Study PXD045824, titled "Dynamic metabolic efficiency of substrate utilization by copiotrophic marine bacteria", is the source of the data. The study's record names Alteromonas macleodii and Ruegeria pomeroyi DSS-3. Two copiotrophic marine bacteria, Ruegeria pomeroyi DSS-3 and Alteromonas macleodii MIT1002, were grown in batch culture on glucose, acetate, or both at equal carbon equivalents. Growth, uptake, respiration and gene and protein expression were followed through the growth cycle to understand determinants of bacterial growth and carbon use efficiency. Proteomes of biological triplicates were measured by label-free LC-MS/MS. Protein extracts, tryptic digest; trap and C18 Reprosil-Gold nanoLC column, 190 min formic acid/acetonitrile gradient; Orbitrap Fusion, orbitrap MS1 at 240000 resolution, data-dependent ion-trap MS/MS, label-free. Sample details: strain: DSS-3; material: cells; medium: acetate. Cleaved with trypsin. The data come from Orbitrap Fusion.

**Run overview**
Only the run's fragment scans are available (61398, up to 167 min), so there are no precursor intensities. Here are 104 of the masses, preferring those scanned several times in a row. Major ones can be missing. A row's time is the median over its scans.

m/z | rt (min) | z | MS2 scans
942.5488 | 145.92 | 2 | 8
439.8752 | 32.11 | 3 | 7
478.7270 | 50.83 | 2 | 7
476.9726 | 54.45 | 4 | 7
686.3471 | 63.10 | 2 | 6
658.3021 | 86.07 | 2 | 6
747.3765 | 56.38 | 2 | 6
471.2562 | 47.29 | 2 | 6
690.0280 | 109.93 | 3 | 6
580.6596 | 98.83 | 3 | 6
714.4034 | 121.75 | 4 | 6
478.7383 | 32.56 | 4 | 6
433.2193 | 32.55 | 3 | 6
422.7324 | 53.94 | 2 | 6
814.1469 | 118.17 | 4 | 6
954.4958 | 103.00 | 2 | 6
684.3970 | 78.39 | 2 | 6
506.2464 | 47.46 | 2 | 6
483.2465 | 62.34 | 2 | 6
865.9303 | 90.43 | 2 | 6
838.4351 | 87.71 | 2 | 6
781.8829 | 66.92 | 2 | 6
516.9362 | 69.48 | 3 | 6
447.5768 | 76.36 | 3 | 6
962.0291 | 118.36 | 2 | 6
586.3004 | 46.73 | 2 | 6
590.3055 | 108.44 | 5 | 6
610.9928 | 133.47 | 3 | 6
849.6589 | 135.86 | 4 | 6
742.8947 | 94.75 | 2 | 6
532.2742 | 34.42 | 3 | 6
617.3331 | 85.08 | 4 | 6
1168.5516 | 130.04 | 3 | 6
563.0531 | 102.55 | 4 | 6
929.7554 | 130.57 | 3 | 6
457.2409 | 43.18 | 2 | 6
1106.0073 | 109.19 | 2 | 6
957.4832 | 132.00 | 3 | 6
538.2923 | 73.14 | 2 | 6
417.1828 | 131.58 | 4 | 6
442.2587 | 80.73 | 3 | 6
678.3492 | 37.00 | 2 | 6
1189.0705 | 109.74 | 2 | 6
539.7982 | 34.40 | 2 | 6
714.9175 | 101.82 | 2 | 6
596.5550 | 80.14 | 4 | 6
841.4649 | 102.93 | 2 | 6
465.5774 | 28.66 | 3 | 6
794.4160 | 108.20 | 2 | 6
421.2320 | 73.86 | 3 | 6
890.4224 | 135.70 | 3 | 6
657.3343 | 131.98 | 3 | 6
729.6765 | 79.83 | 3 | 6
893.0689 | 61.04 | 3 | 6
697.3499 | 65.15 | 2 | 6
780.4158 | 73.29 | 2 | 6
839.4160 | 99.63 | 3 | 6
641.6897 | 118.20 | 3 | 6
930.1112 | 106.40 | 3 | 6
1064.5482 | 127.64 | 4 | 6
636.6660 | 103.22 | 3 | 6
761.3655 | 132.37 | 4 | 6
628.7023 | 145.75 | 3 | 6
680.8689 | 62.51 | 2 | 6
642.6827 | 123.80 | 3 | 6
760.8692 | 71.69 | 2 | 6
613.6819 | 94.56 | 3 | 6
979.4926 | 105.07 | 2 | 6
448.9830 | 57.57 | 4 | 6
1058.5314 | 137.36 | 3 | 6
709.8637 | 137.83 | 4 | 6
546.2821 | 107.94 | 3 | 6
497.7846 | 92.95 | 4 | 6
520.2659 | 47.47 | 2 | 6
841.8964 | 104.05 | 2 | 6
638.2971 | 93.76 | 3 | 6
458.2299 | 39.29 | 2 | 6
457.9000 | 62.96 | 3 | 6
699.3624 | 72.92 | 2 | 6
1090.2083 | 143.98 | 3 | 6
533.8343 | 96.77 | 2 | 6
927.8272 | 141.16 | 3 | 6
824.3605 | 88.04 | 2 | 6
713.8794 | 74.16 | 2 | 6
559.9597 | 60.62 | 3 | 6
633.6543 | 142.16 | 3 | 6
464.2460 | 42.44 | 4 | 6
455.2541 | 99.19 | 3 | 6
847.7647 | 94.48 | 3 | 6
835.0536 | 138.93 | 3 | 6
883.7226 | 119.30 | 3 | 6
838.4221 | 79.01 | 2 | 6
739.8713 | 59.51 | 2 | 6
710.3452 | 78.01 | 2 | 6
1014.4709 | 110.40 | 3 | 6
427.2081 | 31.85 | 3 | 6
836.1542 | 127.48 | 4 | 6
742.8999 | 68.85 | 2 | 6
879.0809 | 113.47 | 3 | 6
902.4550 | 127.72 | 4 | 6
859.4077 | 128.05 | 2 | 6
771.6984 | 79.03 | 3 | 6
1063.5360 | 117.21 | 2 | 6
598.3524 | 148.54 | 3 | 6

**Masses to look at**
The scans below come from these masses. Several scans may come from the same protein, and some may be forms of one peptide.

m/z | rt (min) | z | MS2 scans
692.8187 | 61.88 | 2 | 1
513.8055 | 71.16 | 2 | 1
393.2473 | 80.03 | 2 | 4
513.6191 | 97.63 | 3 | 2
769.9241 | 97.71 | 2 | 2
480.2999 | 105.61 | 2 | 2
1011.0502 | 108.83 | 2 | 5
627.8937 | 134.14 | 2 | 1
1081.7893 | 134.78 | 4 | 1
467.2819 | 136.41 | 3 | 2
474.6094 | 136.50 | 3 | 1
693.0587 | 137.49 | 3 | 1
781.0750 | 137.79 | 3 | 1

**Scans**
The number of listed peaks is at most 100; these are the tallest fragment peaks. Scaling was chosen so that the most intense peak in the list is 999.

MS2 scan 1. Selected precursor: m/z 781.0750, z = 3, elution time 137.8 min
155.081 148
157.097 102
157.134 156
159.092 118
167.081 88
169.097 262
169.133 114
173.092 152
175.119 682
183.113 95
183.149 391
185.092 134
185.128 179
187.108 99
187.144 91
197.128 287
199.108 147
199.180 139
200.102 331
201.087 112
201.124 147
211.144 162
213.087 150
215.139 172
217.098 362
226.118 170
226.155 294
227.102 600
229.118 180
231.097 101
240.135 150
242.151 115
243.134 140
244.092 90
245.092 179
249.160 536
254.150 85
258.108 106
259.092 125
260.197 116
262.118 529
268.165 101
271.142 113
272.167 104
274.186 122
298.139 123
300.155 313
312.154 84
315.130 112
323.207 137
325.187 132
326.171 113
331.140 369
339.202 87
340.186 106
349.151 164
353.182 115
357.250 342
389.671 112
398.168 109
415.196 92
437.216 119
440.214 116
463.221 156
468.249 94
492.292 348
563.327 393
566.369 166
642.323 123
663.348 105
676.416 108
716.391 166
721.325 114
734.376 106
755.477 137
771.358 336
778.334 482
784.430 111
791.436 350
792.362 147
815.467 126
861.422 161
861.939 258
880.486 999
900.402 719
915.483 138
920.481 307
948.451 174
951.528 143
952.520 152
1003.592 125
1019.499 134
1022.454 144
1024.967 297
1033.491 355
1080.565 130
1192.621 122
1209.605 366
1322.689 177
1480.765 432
What each peak is:
260.197 → y2 +LK
187.144 → y3²⁺ +L
880.486 → y8
951.528 → y9 +A
1080.565 → y10 +E
1209.605 → y11 +E
1322.689 → y12 +L
1480.765 → y14 +SA
262.118 → b2 +FN
349.151 → b3 +S
340.186 → y6-NH3²⁺
245.092 → b2-NH3
331.140 → b3-H2O
Assignment: FNSVDALISALEEAPSGEHLLK isolated at M+1
Confidence in the match: highly likely, 90%
From: Helicase, putative (SPO1417, Q5LTJ7)

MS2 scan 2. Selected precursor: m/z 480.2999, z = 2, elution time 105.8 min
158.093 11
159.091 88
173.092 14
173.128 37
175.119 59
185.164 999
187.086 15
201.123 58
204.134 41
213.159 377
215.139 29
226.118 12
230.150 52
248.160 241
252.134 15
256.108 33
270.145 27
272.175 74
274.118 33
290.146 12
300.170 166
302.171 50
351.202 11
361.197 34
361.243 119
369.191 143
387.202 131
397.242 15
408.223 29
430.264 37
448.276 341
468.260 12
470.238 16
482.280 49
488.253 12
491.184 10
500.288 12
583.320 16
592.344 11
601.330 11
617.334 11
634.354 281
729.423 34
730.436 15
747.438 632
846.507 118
What each peak is:
248.160 → y2 +TK
361.243 → y3 +L
448.276 → y4 +S
634.354 → y5 +W
747.438 → y6 +L
846.507 → y7 +V
213.159 → b2 +LV
230.150 → y2-H2O
430.264 → y4-H2O
617.334 → y5-NH3
729.423 → y6-H2O
185.164 → a2
173.128 → int(SL-CO)
201.123 → int(SL)
215.139 → int(LT)
256.108 → int(WS-H2O)
272.175 → int(LW-CO)
274.118 → int(WS)
300.170 → int(LW)
302.171 → int(SLT)
369.191 → int(LWS-H2O)
387.202 → int(LWS)
500.288 → int(LWSL)
159.091 → imm W
Assignment: LVLWSLTK
Confidence in the match: almost certain, 99%
From: Helicase, putative (SPO1417, Q5LTJ7)

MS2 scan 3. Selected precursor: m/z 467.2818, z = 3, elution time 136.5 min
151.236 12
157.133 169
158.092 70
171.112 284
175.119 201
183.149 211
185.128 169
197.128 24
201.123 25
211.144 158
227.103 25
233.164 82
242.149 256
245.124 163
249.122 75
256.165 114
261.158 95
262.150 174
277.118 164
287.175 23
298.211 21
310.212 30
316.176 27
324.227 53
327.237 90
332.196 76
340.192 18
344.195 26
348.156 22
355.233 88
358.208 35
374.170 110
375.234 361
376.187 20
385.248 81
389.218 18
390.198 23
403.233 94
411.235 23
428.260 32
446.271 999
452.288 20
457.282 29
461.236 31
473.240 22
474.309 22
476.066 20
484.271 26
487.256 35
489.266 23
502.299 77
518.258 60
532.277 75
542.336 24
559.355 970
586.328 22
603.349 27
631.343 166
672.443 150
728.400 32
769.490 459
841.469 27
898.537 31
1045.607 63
What each peak is:
175.119 → y1 +R
262.150 → y2 +S
375.234 → y3 +L
446.271 → y4 +A
559.355 → y5 +L
672.443 → y6 +L
769.490 → y7 +P
385.248 → y7²⁺
898.537 → y8 +E
1045.607 → y9 +F
171.112 → b2 +VA
242.149 → b3 +A
355.233 → b4 +L
502.299 → b5 +F
631.343 → b6 +E
728.400 → b7 +P
158.092 → y1-NH3
245.124 → y2-NH3
358.208 → y3-NH3
428.260 → y4-H2O
327.237 → a4
474.309 → a5
603.349 → a6
157.133 → int(AL-CO)
183.149 → int(PL-CO)
185.128 → int(AL)
201.123 → int(LS)
211.144 → int(PL)
227.103 → int(EP)
233.164 → int(LF-CO)
249.122 → int(FE-CO)
256.165 → int(AAL)
261.158 → int(LF)
277.118 → int(FE)
298.211 → int(LLA)
324.227 → int(PLL)
332.196 → int(ALF)
374.170 → int(FEP)
390.198 → int(LFE)
403.233 → int(AALF)
461.236 → int(ALFE)
487.256 → int(LFEP)
Assignment: VAALFEPLLALSR
Confidence in the match: almost certain, 99%
From: Helicase, putative (SPO1417, Q5LTJ7)

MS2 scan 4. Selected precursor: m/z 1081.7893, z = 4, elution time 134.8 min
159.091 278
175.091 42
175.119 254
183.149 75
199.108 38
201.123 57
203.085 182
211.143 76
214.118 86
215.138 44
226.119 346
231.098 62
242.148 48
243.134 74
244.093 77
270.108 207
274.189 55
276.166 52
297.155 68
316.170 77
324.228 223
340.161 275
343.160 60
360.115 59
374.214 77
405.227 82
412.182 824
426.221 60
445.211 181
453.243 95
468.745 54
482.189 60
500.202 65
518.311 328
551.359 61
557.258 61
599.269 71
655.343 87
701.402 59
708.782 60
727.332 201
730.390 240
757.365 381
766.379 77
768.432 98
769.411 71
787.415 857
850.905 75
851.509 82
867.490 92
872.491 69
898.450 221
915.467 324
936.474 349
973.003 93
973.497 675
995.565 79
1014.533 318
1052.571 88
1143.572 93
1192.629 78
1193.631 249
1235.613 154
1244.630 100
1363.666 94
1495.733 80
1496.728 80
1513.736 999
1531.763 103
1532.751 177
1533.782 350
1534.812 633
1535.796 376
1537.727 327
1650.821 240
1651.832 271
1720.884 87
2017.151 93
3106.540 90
What each peak is: no assignments
Assignment: no reliable match
Some peaks fit a peptide that may have been co-isolated: AMLEPILVQGIEPGGQLTTTTEVENWPGDTEVQGPDLMVR (4+, m/z 1081.04): y1 175.119, b2 203.085, y2 274.189, b3 316.170, y3 405.227, b4 445.211, y4 518.311, y6 730.390, b7 768.432, y7 787.415, y8 915.467, b9 995.565, y9 1014.533, y11 1244.630, y14 1513.736

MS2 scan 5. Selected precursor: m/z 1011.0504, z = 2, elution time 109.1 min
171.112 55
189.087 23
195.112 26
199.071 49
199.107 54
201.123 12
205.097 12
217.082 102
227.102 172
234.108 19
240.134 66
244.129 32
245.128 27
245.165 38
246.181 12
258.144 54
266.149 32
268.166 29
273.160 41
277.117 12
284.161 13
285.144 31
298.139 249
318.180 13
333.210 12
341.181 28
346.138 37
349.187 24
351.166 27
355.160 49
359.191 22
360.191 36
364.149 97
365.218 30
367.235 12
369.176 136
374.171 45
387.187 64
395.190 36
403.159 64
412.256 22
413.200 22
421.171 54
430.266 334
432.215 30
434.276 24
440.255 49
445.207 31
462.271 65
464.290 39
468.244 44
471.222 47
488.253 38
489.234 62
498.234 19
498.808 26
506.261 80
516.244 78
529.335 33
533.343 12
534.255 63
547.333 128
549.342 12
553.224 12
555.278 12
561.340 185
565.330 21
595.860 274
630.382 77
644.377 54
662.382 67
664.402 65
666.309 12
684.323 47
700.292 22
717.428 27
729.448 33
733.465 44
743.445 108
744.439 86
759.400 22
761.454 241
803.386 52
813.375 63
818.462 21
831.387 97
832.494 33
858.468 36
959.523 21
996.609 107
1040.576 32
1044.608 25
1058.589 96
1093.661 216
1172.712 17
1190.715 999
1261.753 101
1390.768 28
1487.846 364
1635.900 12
What each peak is:
246.181 → y2 +VK
333.210 → y3 +S
430.266 → y4 +P
529.335 → y5 +V
630.382 → y6 +T
729.448 → y7 +V
996.609 → y10 +PGL
498.808 → y10²⁺
1093.661 → y11 +P
547.333 → y11²⁺
1190.715 → y12 +P
595.860 → y12²⁺
1261.753 → y13 +A
1487.846 → y15 +PE
171.112 → b2 +GL
258.144 → b3 +S
387.187 → b4 +E
534.255 → b5 +F
831.387 → b8 +PEA
412.256 → y4-H2O
1172.712 → y12-H2O
240.134 → b3-H2O
369.176 → b4-H2O
516.244 → b5-H2O
813.375 → b8-H2O
359.191 → a4
506.261 → a5
189.087 → int(SE-CO)
195.112 → int(PP)
199.071 → int(SE-H2O)
199.107 → int(PE-CO)
201.123 → int(LS)
217.082 → int(SE)
227.102 → int(PE)
245.128 → int(FP)
266.149 → int(APP)
268.166 → int(PGL)
277.117 → int(EF)
284.161 → int(VPS)
298.139 → int(PEA)
346.138 → int(SEF-H2O)
349.187 → int(PPPG)
364.149 → int(SEF)
365.218 → int(PPGL)
367.235 → int(PGLV)
374.171 → int(EFP)
395.190 → int(PEAP)
445.207 → int(FPEA)
462.271 → int(PPPGL)
464.290 → int(PPGLV)
561.340 → int(PPPGLV)
565.330 → int(PPGLVT)
Assignment: GLSEFPEAPPPGLVTVPSVK
Confidence in the match: almost certain, 99%
From: Helicase, putative (SPO1417, Q5LTJ7)

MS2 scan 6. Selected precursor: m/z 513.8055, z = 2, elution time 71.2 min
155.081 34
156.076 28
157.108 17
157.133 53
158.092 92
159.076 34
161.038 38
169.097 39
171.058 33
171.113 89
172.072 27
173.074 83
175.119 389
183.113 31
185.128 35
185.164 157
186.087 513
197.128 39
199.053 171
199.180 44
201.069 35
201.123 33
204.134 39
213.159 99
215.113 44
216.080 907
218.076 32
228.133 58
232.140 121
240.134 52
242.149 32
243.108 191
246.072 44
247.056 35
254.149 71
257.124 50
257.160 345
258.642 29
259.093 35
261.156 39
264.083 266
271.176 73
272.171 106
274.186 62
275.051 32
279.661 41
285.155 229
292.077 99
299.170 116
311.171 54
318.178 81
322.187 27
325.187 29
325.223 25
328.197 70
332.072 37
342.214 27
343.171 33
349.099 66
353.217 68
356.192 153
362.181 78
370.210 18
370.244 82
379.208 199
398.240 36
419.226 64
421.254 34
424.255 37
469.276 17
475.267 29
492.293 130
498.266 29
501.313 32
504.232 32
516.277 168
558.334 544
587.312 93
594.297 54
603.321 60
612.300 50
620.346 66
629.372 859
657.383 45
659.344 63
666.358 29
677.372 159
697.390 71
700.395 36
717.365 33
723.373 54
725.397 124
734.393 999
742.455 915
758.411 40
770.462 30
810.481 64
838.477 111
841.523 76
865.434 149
What each peak is:
175.119 → y1 +R
274.186 → y2 +V
501.313 → y4 +NL
558.334 → y5 +G
629.372 → y6 +A
742.455 → y7 +L
841.523 → y8 +V
186.087 → b3 +GGA
285.155 → b4 +V
398.240 → b5 +L
469.276 → b6 +A
157.108 → y1-H2O
257.160 → y2-NH3
370.244 → y3-NH3
158.092 → a3
228.133 → int(GAV)
242.149 → int(LAG)
243.108 → int(AGN)
356.192 → int(LAGN)
Assignment: GGAVLAGNLVR
Confidence in the match: almost certain, 99%
From: histidine kinase (SPO1623, Q5LSZ1)
Further peaks fit a co-eluting peptide: C[Carbamidomethyl]MGGQIFGR (2+, m/z 513.24): y2 232.140, b2 292.077, b3 349.099, y3 379.208, y4 492.293, y5 620.346, y6 677.372, y7 734.393, y8 865.434

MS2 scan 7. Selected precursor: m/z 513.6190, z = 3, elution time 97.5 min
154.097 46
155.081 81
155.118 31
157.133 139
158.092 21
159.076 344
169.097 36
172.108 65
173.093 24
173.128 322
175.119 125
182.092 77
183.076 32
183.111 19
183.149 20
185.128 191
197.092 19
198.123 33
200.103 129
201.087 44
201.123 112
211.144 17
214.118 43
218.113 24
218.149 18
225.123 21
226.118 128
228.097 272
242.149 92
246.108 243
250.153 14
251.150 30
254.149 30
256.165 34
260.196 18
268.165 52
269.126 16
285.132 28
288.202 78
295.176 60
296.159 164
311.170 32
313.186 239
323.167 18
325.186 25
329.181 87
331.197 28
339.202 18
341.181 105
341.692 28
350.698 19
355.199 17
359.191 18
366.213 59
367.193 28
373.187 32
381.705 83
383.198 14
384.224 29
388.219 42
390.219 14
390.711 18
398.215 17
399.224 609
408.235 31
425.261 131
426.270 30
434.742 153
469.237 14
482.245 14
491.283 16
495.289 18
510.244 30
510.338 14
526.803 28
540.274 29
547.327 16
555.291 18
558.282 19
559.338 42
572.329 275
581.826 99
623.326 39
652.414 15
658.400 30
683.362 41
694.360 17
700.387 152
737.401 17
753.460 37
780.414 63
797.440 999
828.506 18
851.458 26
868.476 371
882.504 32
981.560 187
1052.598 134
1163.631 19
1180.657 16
What each peak is:
175.119 → y1 +R
288.202 → y2 +L
425.261 → y3 +H
572.329 → y4 +F
700.387 → y5 +Q
350.698 → y5²⁺
797.440 → y6 +P
399.224 → y6²⁺
868.476 → y7 +A
434.742 → y7²⁺
981.560 → y8 +L
491.283 → y8²⁺
1052.598 → y9 +A
526.803 → y9²⁺
1180.657 → y10 +Q
159.076 → b2 +SA
246.108 → b3 +S
359.191 → b4 +L
558.282 → b6 +QA
158.092 → y1-NH3
408.235 → y3-NH3
683.362 → y5-NH3
780.414 → y6-NH3
390.711 → y6-NH3²⁺
851.458 → y7-NH3
1163.631 → y10-NH3
228.097 → b3-H2O
341.181 → b4-H2O
469.237 → b5-H2O
540.274 → b6-H2O
218.113 → a3
331.197 → a4
157.133 → int(AL-CO)
169.097 → int(AP)
172.108 → int(QA-CO)
173.128 → int(SL-CO)
183.111 → int(SL-H2O)
185.128 → int(AL)
198.123 → int(PQ-CO)
200.103 → int(QA)
201.123 → int(SL)
226.118 → int(PQ)
242.149 → int(LQ)
251.150 → int(HL)
256.165 → int(ALA)
285.132 → int(FH)
311.170 → int(SLQ-H2O)
313.186 → int(LQA)
329.181 → int(SLQ)
373.187 → int(PQF)
384.224 → int(QALA)
398.215 → int(FHL)
426.270 → int(LQAL)
510.244 → int(PQFH)
623.326 → int(PQFHL)
Assignment: SASLQALAPQFHLR
Confidence in the match: almost certain, 99%
From: Helicase, putative (SPO1417, Q5LTJ7)
Further peaks fit a co-eluting peptide: VNATGPLETAAHLIK (3+, m/z 512.29): b2 214.118, y2 260.196, y4 510.338, y6 652.414, y7 753.460, y8 882.504

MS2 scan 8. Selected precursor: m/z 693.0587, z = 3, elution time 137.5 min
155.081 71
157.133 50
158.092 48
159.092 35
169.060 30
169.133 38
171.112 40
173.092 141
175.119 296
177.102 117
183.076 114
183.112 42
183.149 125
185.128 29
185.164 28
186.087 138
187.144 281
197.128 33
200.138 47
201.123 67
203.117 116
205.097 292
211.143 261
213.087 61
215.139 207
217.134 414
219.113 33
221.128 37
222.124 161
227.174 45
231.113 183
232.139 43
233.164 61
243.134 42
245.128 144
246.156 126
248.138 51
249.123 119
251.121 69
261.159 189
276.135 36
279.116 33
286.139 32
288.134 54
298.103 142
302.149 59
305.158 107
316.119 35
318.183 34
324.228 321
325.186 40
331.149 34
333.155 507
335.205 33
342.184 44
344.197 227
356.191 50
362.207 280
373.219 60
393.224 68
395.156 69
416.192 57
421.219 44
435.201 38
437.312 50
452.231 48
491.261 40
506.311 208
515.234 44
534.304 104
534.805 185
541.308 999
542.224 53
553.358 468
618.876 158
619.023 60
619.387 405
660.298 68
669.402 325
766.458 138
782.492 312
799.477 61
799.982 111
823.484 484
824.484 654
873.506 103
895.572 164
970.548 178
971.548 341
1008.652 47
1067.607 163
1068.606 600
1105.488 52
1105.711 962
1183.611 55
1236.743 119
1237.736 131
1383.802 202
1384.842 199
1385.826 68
What each peak is:
175.119 → y1 +R
373.219 → y3 +PT
541.308 → y5 +PA
669.402 → y6 +K
335.205 → y6²⁺
782.492 → y7 +L
895.572 → y8 +L
1008.652 → y9 +L
1105.711 → y10 +P
553.358 → y10²⁺
1236.743 → y11 +M
618.876 → y11²⁺
1383.802 → y12 +F
799.477 → y14²⁺ +TI
205.097 → b2 +FG
333.155 → b3 +Q
158.092 → y1-NH3
356.191 → y3-NH3
177.102 → a2
305.158 → a3
324.228 → int(PLL)
342.184 → int(MPL)
344.197 → int(FTI-H2O)
362.207 → int(FTI)
437.312 → int(PLLL)
799.982 → y14²⁺ iso1
1237.736 → y11 iso1
Assignment: FGQFTIFMPLLLKPAPTR
Confidence in the match: almost certain, 99%
From: Helicase, putative (SPO1417, Q5LTJ7)
Further peaks fit a co-eluting peptide: EADPFGFILFAR (2+, m/z 691.86): y2 246.156, y3 393.224, y4 506.311, y5 619.387, y6 766.458, y7 823.484, y8 970.548, y9 1067.607

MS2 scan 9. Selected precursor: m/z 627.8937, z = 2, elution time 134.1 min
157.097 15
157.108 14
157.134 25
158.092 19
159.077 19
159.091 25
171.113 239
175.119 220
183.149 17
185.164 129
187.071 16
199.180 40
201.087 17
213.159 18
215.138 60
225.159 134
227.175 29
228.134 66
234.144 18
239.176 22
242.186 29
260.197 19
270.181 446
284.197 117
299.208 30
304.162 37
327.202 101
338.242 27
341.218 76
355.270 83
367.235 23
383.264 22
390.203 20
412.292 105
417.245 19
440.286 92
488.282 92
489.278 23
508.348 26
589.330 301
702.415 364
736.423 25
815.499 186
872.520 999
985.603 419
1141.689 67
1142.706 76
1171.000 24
What each peak is:
175.119 → y1 +R
304.162 → y2 +E
417.245 → y3 +I
488.282 → y4 +A
589.330 → y5 +T
702.415 → y6 +L
815.499 → y7 +L
872.520 → y8 +G
985.603 → y9 +I
1141.689 → y11 +GV
171.113 → b2 +LG
270.181 → b3 +V
383.264 → b4 +I
440.286 → b5 +G
157.108 → y1-H2O
158.092 → y1-NH3
242.186 → a3
355.270 → a4
412.292 → a5
157.097 → int(GV)
185.164 → int(VI-CO)
199.180 → int(LL-CO)
213.159 → int(VI)
215.138 → int(LT)
227.175 → int(LL)
284.197 → int(IGL)
327.202 → int(GVIG)
Assignment: LGVIGLLTAIER
Confidence in the match: almost certain, 99%
From: histidine kinase (SPO1623, Q5LSZ1)

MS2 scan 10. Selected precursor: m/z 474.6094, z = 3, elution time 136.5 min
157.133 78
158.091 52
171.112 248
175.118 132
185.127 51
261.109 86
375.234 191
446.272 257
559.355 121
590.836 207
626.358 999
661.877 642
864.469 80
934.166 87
Relative to scan 3, the neutral mass is about 21.98 Da heavier. The peaks in common include scan 3's b2, y1, y3, y4 and y5.
What each peak is:
175.118 → y1 +R
375.234 → y3 +LS
446.272 → y4 +A
559.355 → y5 +L
590.836 → y10²⁺
626.358 → y11²⁺ +A
661.877 → y12²⁺ +A
171.112 → b2 +VA
158.091 → y1-NH3
157.133 → int(AL-CO)
185.127 → int(AL)
Assignment: VAALFEPLLALSR and a sodium ion in place of a proton (+21.982 Da), position not fixed by the fragments
Confidence in the match: highly likely, 90%
From: Helicase, putative (SPO1417, Q5LTJ7)

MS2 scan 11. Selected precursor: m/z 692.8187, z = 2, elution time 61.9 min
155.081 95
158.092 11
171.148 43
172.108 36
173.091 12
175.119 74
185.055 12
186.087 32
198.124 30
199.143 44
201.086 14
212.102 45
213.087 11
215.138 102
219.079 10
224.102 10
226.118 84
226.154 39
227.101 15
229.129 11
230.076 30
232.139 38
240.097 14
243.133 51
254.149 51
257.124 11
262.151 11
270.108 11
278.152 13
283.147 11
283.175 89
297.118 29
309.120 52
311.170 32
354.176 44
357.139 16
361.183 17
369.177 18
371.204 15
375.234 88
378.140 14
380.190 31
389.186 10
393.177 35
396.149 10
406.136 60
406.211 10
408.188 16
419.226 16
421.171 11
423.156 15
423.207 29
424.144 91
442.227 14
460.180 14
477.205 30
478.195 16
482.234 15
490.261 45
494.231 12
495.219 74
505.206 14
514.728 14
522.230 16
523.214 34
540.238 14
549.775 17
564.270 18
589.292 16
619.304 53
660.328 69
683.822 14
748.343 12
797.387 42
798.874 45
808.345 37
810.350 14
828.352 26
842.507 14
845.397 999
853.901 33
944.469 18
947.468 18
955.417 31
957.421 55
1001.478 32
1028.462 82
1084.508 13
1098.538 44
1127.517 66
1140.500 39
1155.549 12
What each peak is:
175.119 → y1 +R
262.151 → y2 +S
375.234 → y3 +L
490.261 → y4 +D
619.304 → y5 +E
748.343 → y6 +E
845.397 → y7 +P
423.207 → y7²⁺
944.469 → y8 +V
1001.478 → y9 +G
1098.538 → y10 +P
549.775 → y10²⁺
1155.549 → y11 +G
230.076 → b2 +DN
540.238 → b6
158.092 → y1-NH3
423.156 → b5-H2O
424.144 → b5-NH3
522.230 → b6-H2O
523.214 → b6-NH3
683.822 → precursor-H2O²⁺
155.081 → int(GP)
212.102 → int(GPG)
227.101 → int(PE)
254.149 → int(PGV)
311.170 → int(GPGV)
Assignment: DNGPGVPEEDLSR
Confidence in the match: almost certain, 99%
From: histidine kinase (SPO1623, Q5LSZ1)
Further peaks fit a co-eluting peptide: LEGQFDESAQMK (2+, m/z 691.81): b2 243.133, y2 278.152, y3 406.211, y7 808.345, y8 955.417, y10 1140.500

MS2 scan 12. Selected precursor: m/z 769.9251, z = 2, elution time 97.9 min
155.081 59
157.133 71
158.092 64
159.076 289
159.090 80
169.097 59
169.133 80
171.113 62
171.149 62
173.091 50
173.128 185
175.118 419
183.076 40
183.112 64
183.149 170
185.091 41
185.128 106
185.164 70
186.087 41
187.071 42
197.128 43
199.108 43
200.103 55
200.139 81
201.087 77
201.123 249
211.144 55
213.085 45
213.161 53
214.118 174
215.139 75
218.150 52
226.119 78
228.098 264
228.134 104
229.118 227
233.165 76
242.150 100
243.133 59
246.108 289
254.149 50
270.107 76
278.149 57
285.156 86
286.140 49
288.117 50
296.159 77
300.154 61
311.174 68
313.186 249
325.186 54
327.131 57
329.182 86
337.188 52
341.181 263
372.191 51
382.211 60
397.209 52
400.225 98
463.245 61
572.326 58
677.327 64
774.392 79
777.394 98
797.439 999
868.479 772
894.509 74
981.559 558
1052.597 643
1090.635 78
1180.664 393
Same neutral mass as scan 7, at another charge and at about the same time. Shared peaks include scan 7's b3, y1, y4, y6, y7, y8, y9 and y10.
What each peak is:
175.118 → y1 +R
572.326 → y4 +FHL
797.439 → y6 +PQ
868.479 → y7 +A
981.559 → y8 +L
1052.597 → y9 +A
1180.664 → y10 +Q
159.076 → b2 +SA
246.108 → b3 +S
158.092 → y1-NH3
228.098 → b3-H2O
341.181 → b4-H2O
157.133 → int(AL-CO)
169.097 → int(AP)
173.128 → int(SL-CO)
183.112 → int(SL-H2O)
185.128 → int(AL)
200.103 → int(QA)
201.123 → int(SL)
226.119 → int(PQ)
242.150 → int(LQ)
313.186 → int(LQA)
329.182 → int(SLQ)
Assignment: SASLQALAPQFHLR
Confidence in the match: almost certain, 99%
From: Helicase, putative (SPO1417, Q5LTJ7)

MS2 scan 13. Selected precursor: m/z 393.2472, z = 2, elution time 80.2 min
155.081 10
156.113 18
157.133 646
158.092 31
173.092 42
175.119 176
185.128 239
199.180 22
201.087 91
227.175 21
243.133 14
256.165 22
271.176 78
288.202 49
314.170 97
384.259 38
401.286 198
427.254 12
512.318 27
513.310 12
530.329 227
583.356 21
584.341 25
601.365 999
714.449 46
What each peak is:
175.119 → y1 +R
288.202 → y2 +L
401.286 → y3 +L
530.329 → y4 +E
601.365 → y5 +A
714.449 → y6 +L
185.128 → b2 +AL
256.165 → b3 +A
158.092 → y1-NH3
271.176 → y2-NH3
384.259 → y3-NH3
512.318 → y4-H2O
583.356 → y5-H2O
584.341 → y5-NH3
157.133 → a2
173.092 → int(AE-CO)
199.180 → int(LL-CO)
201.087 → int(AE)
227.175 → int(LL)
243.133 → int(EL)
314.170 → int(LAE)
427.254 → int(LAEL)
Assignment: ALAELLR
Confidence in the match: about even, 45%
Other possibilities: AIAELIR (about even, 45%); AIAELLR (less likely, 10%)
Mass alone cannot separate the I and L versions.
From: Helicase, putative (SPO1417, Q5LTJ7)

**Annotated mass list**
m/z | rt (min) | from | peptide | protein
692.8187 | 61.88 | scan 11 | DNGPGVPEEDLSR | histidine kinase (Q5LSZ1)
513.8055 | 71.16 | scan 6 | GGAVLAGNLVR | histidine kinase (Q5LSZ1)
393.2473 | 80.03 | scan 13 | ALAELLR (I or L uncertain) | Helicase, putative (Q5LTJ7)
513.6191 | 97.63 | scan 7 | SASLQALAPQFHLR | Helicase, putative (Q5LTJ7)
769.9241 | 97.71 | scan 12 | SASLQALAPQFHLR | Helicase, putative (Q5LTJ7)
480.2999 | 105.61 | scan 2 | LVLWSLTK | Helicase, putative (Q5LTJ7)
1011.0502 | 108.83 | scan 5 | GLSEFPEAPPPGLVTVPSVK | Helicase, putative (Q5LTJ7)
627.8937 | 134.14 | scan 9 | LGVIGLLTAIER | histidine kinase (Q5LSZ1)
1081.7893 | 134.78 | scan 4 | unassigned | -
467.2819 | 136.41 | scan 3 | VAALFEPLLALSR | Helicase, putative (Q5LTJ7)
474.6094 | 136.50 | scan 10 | VAALFEPLLALSR, carrying a sodium ion in place of a proton (+21.982 Da) at an undetermined site | Helicase, putative (Q5LTJ7)
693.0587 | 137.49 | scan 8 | FGQFTIFMPLLLKPAPTR | Helicase, putative (Q5LTJ7)
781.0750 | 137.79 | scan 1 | FNSVDALISALEEAPSGEHLLK isolated at M+1 | Helicase, putative (Q5LTJ7)

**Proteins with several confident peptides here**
- Scans 1, 2, 3, 5, 7, 8, 10, 12 and 13: 7 peptides of Helicase, putative (SPO1417, Q5LTJ7). These scans cover residues 178-184, 308-329, 525-538, 607-619, 668-685 and 688-715 of its 959 residues.
- Scans 6, 9 and 11: 3 peptides of histidine kinase (SPO1623, Q5LSZ1). These scans cover residues 64-75, 93-103 and 390-402 of its 456 residues.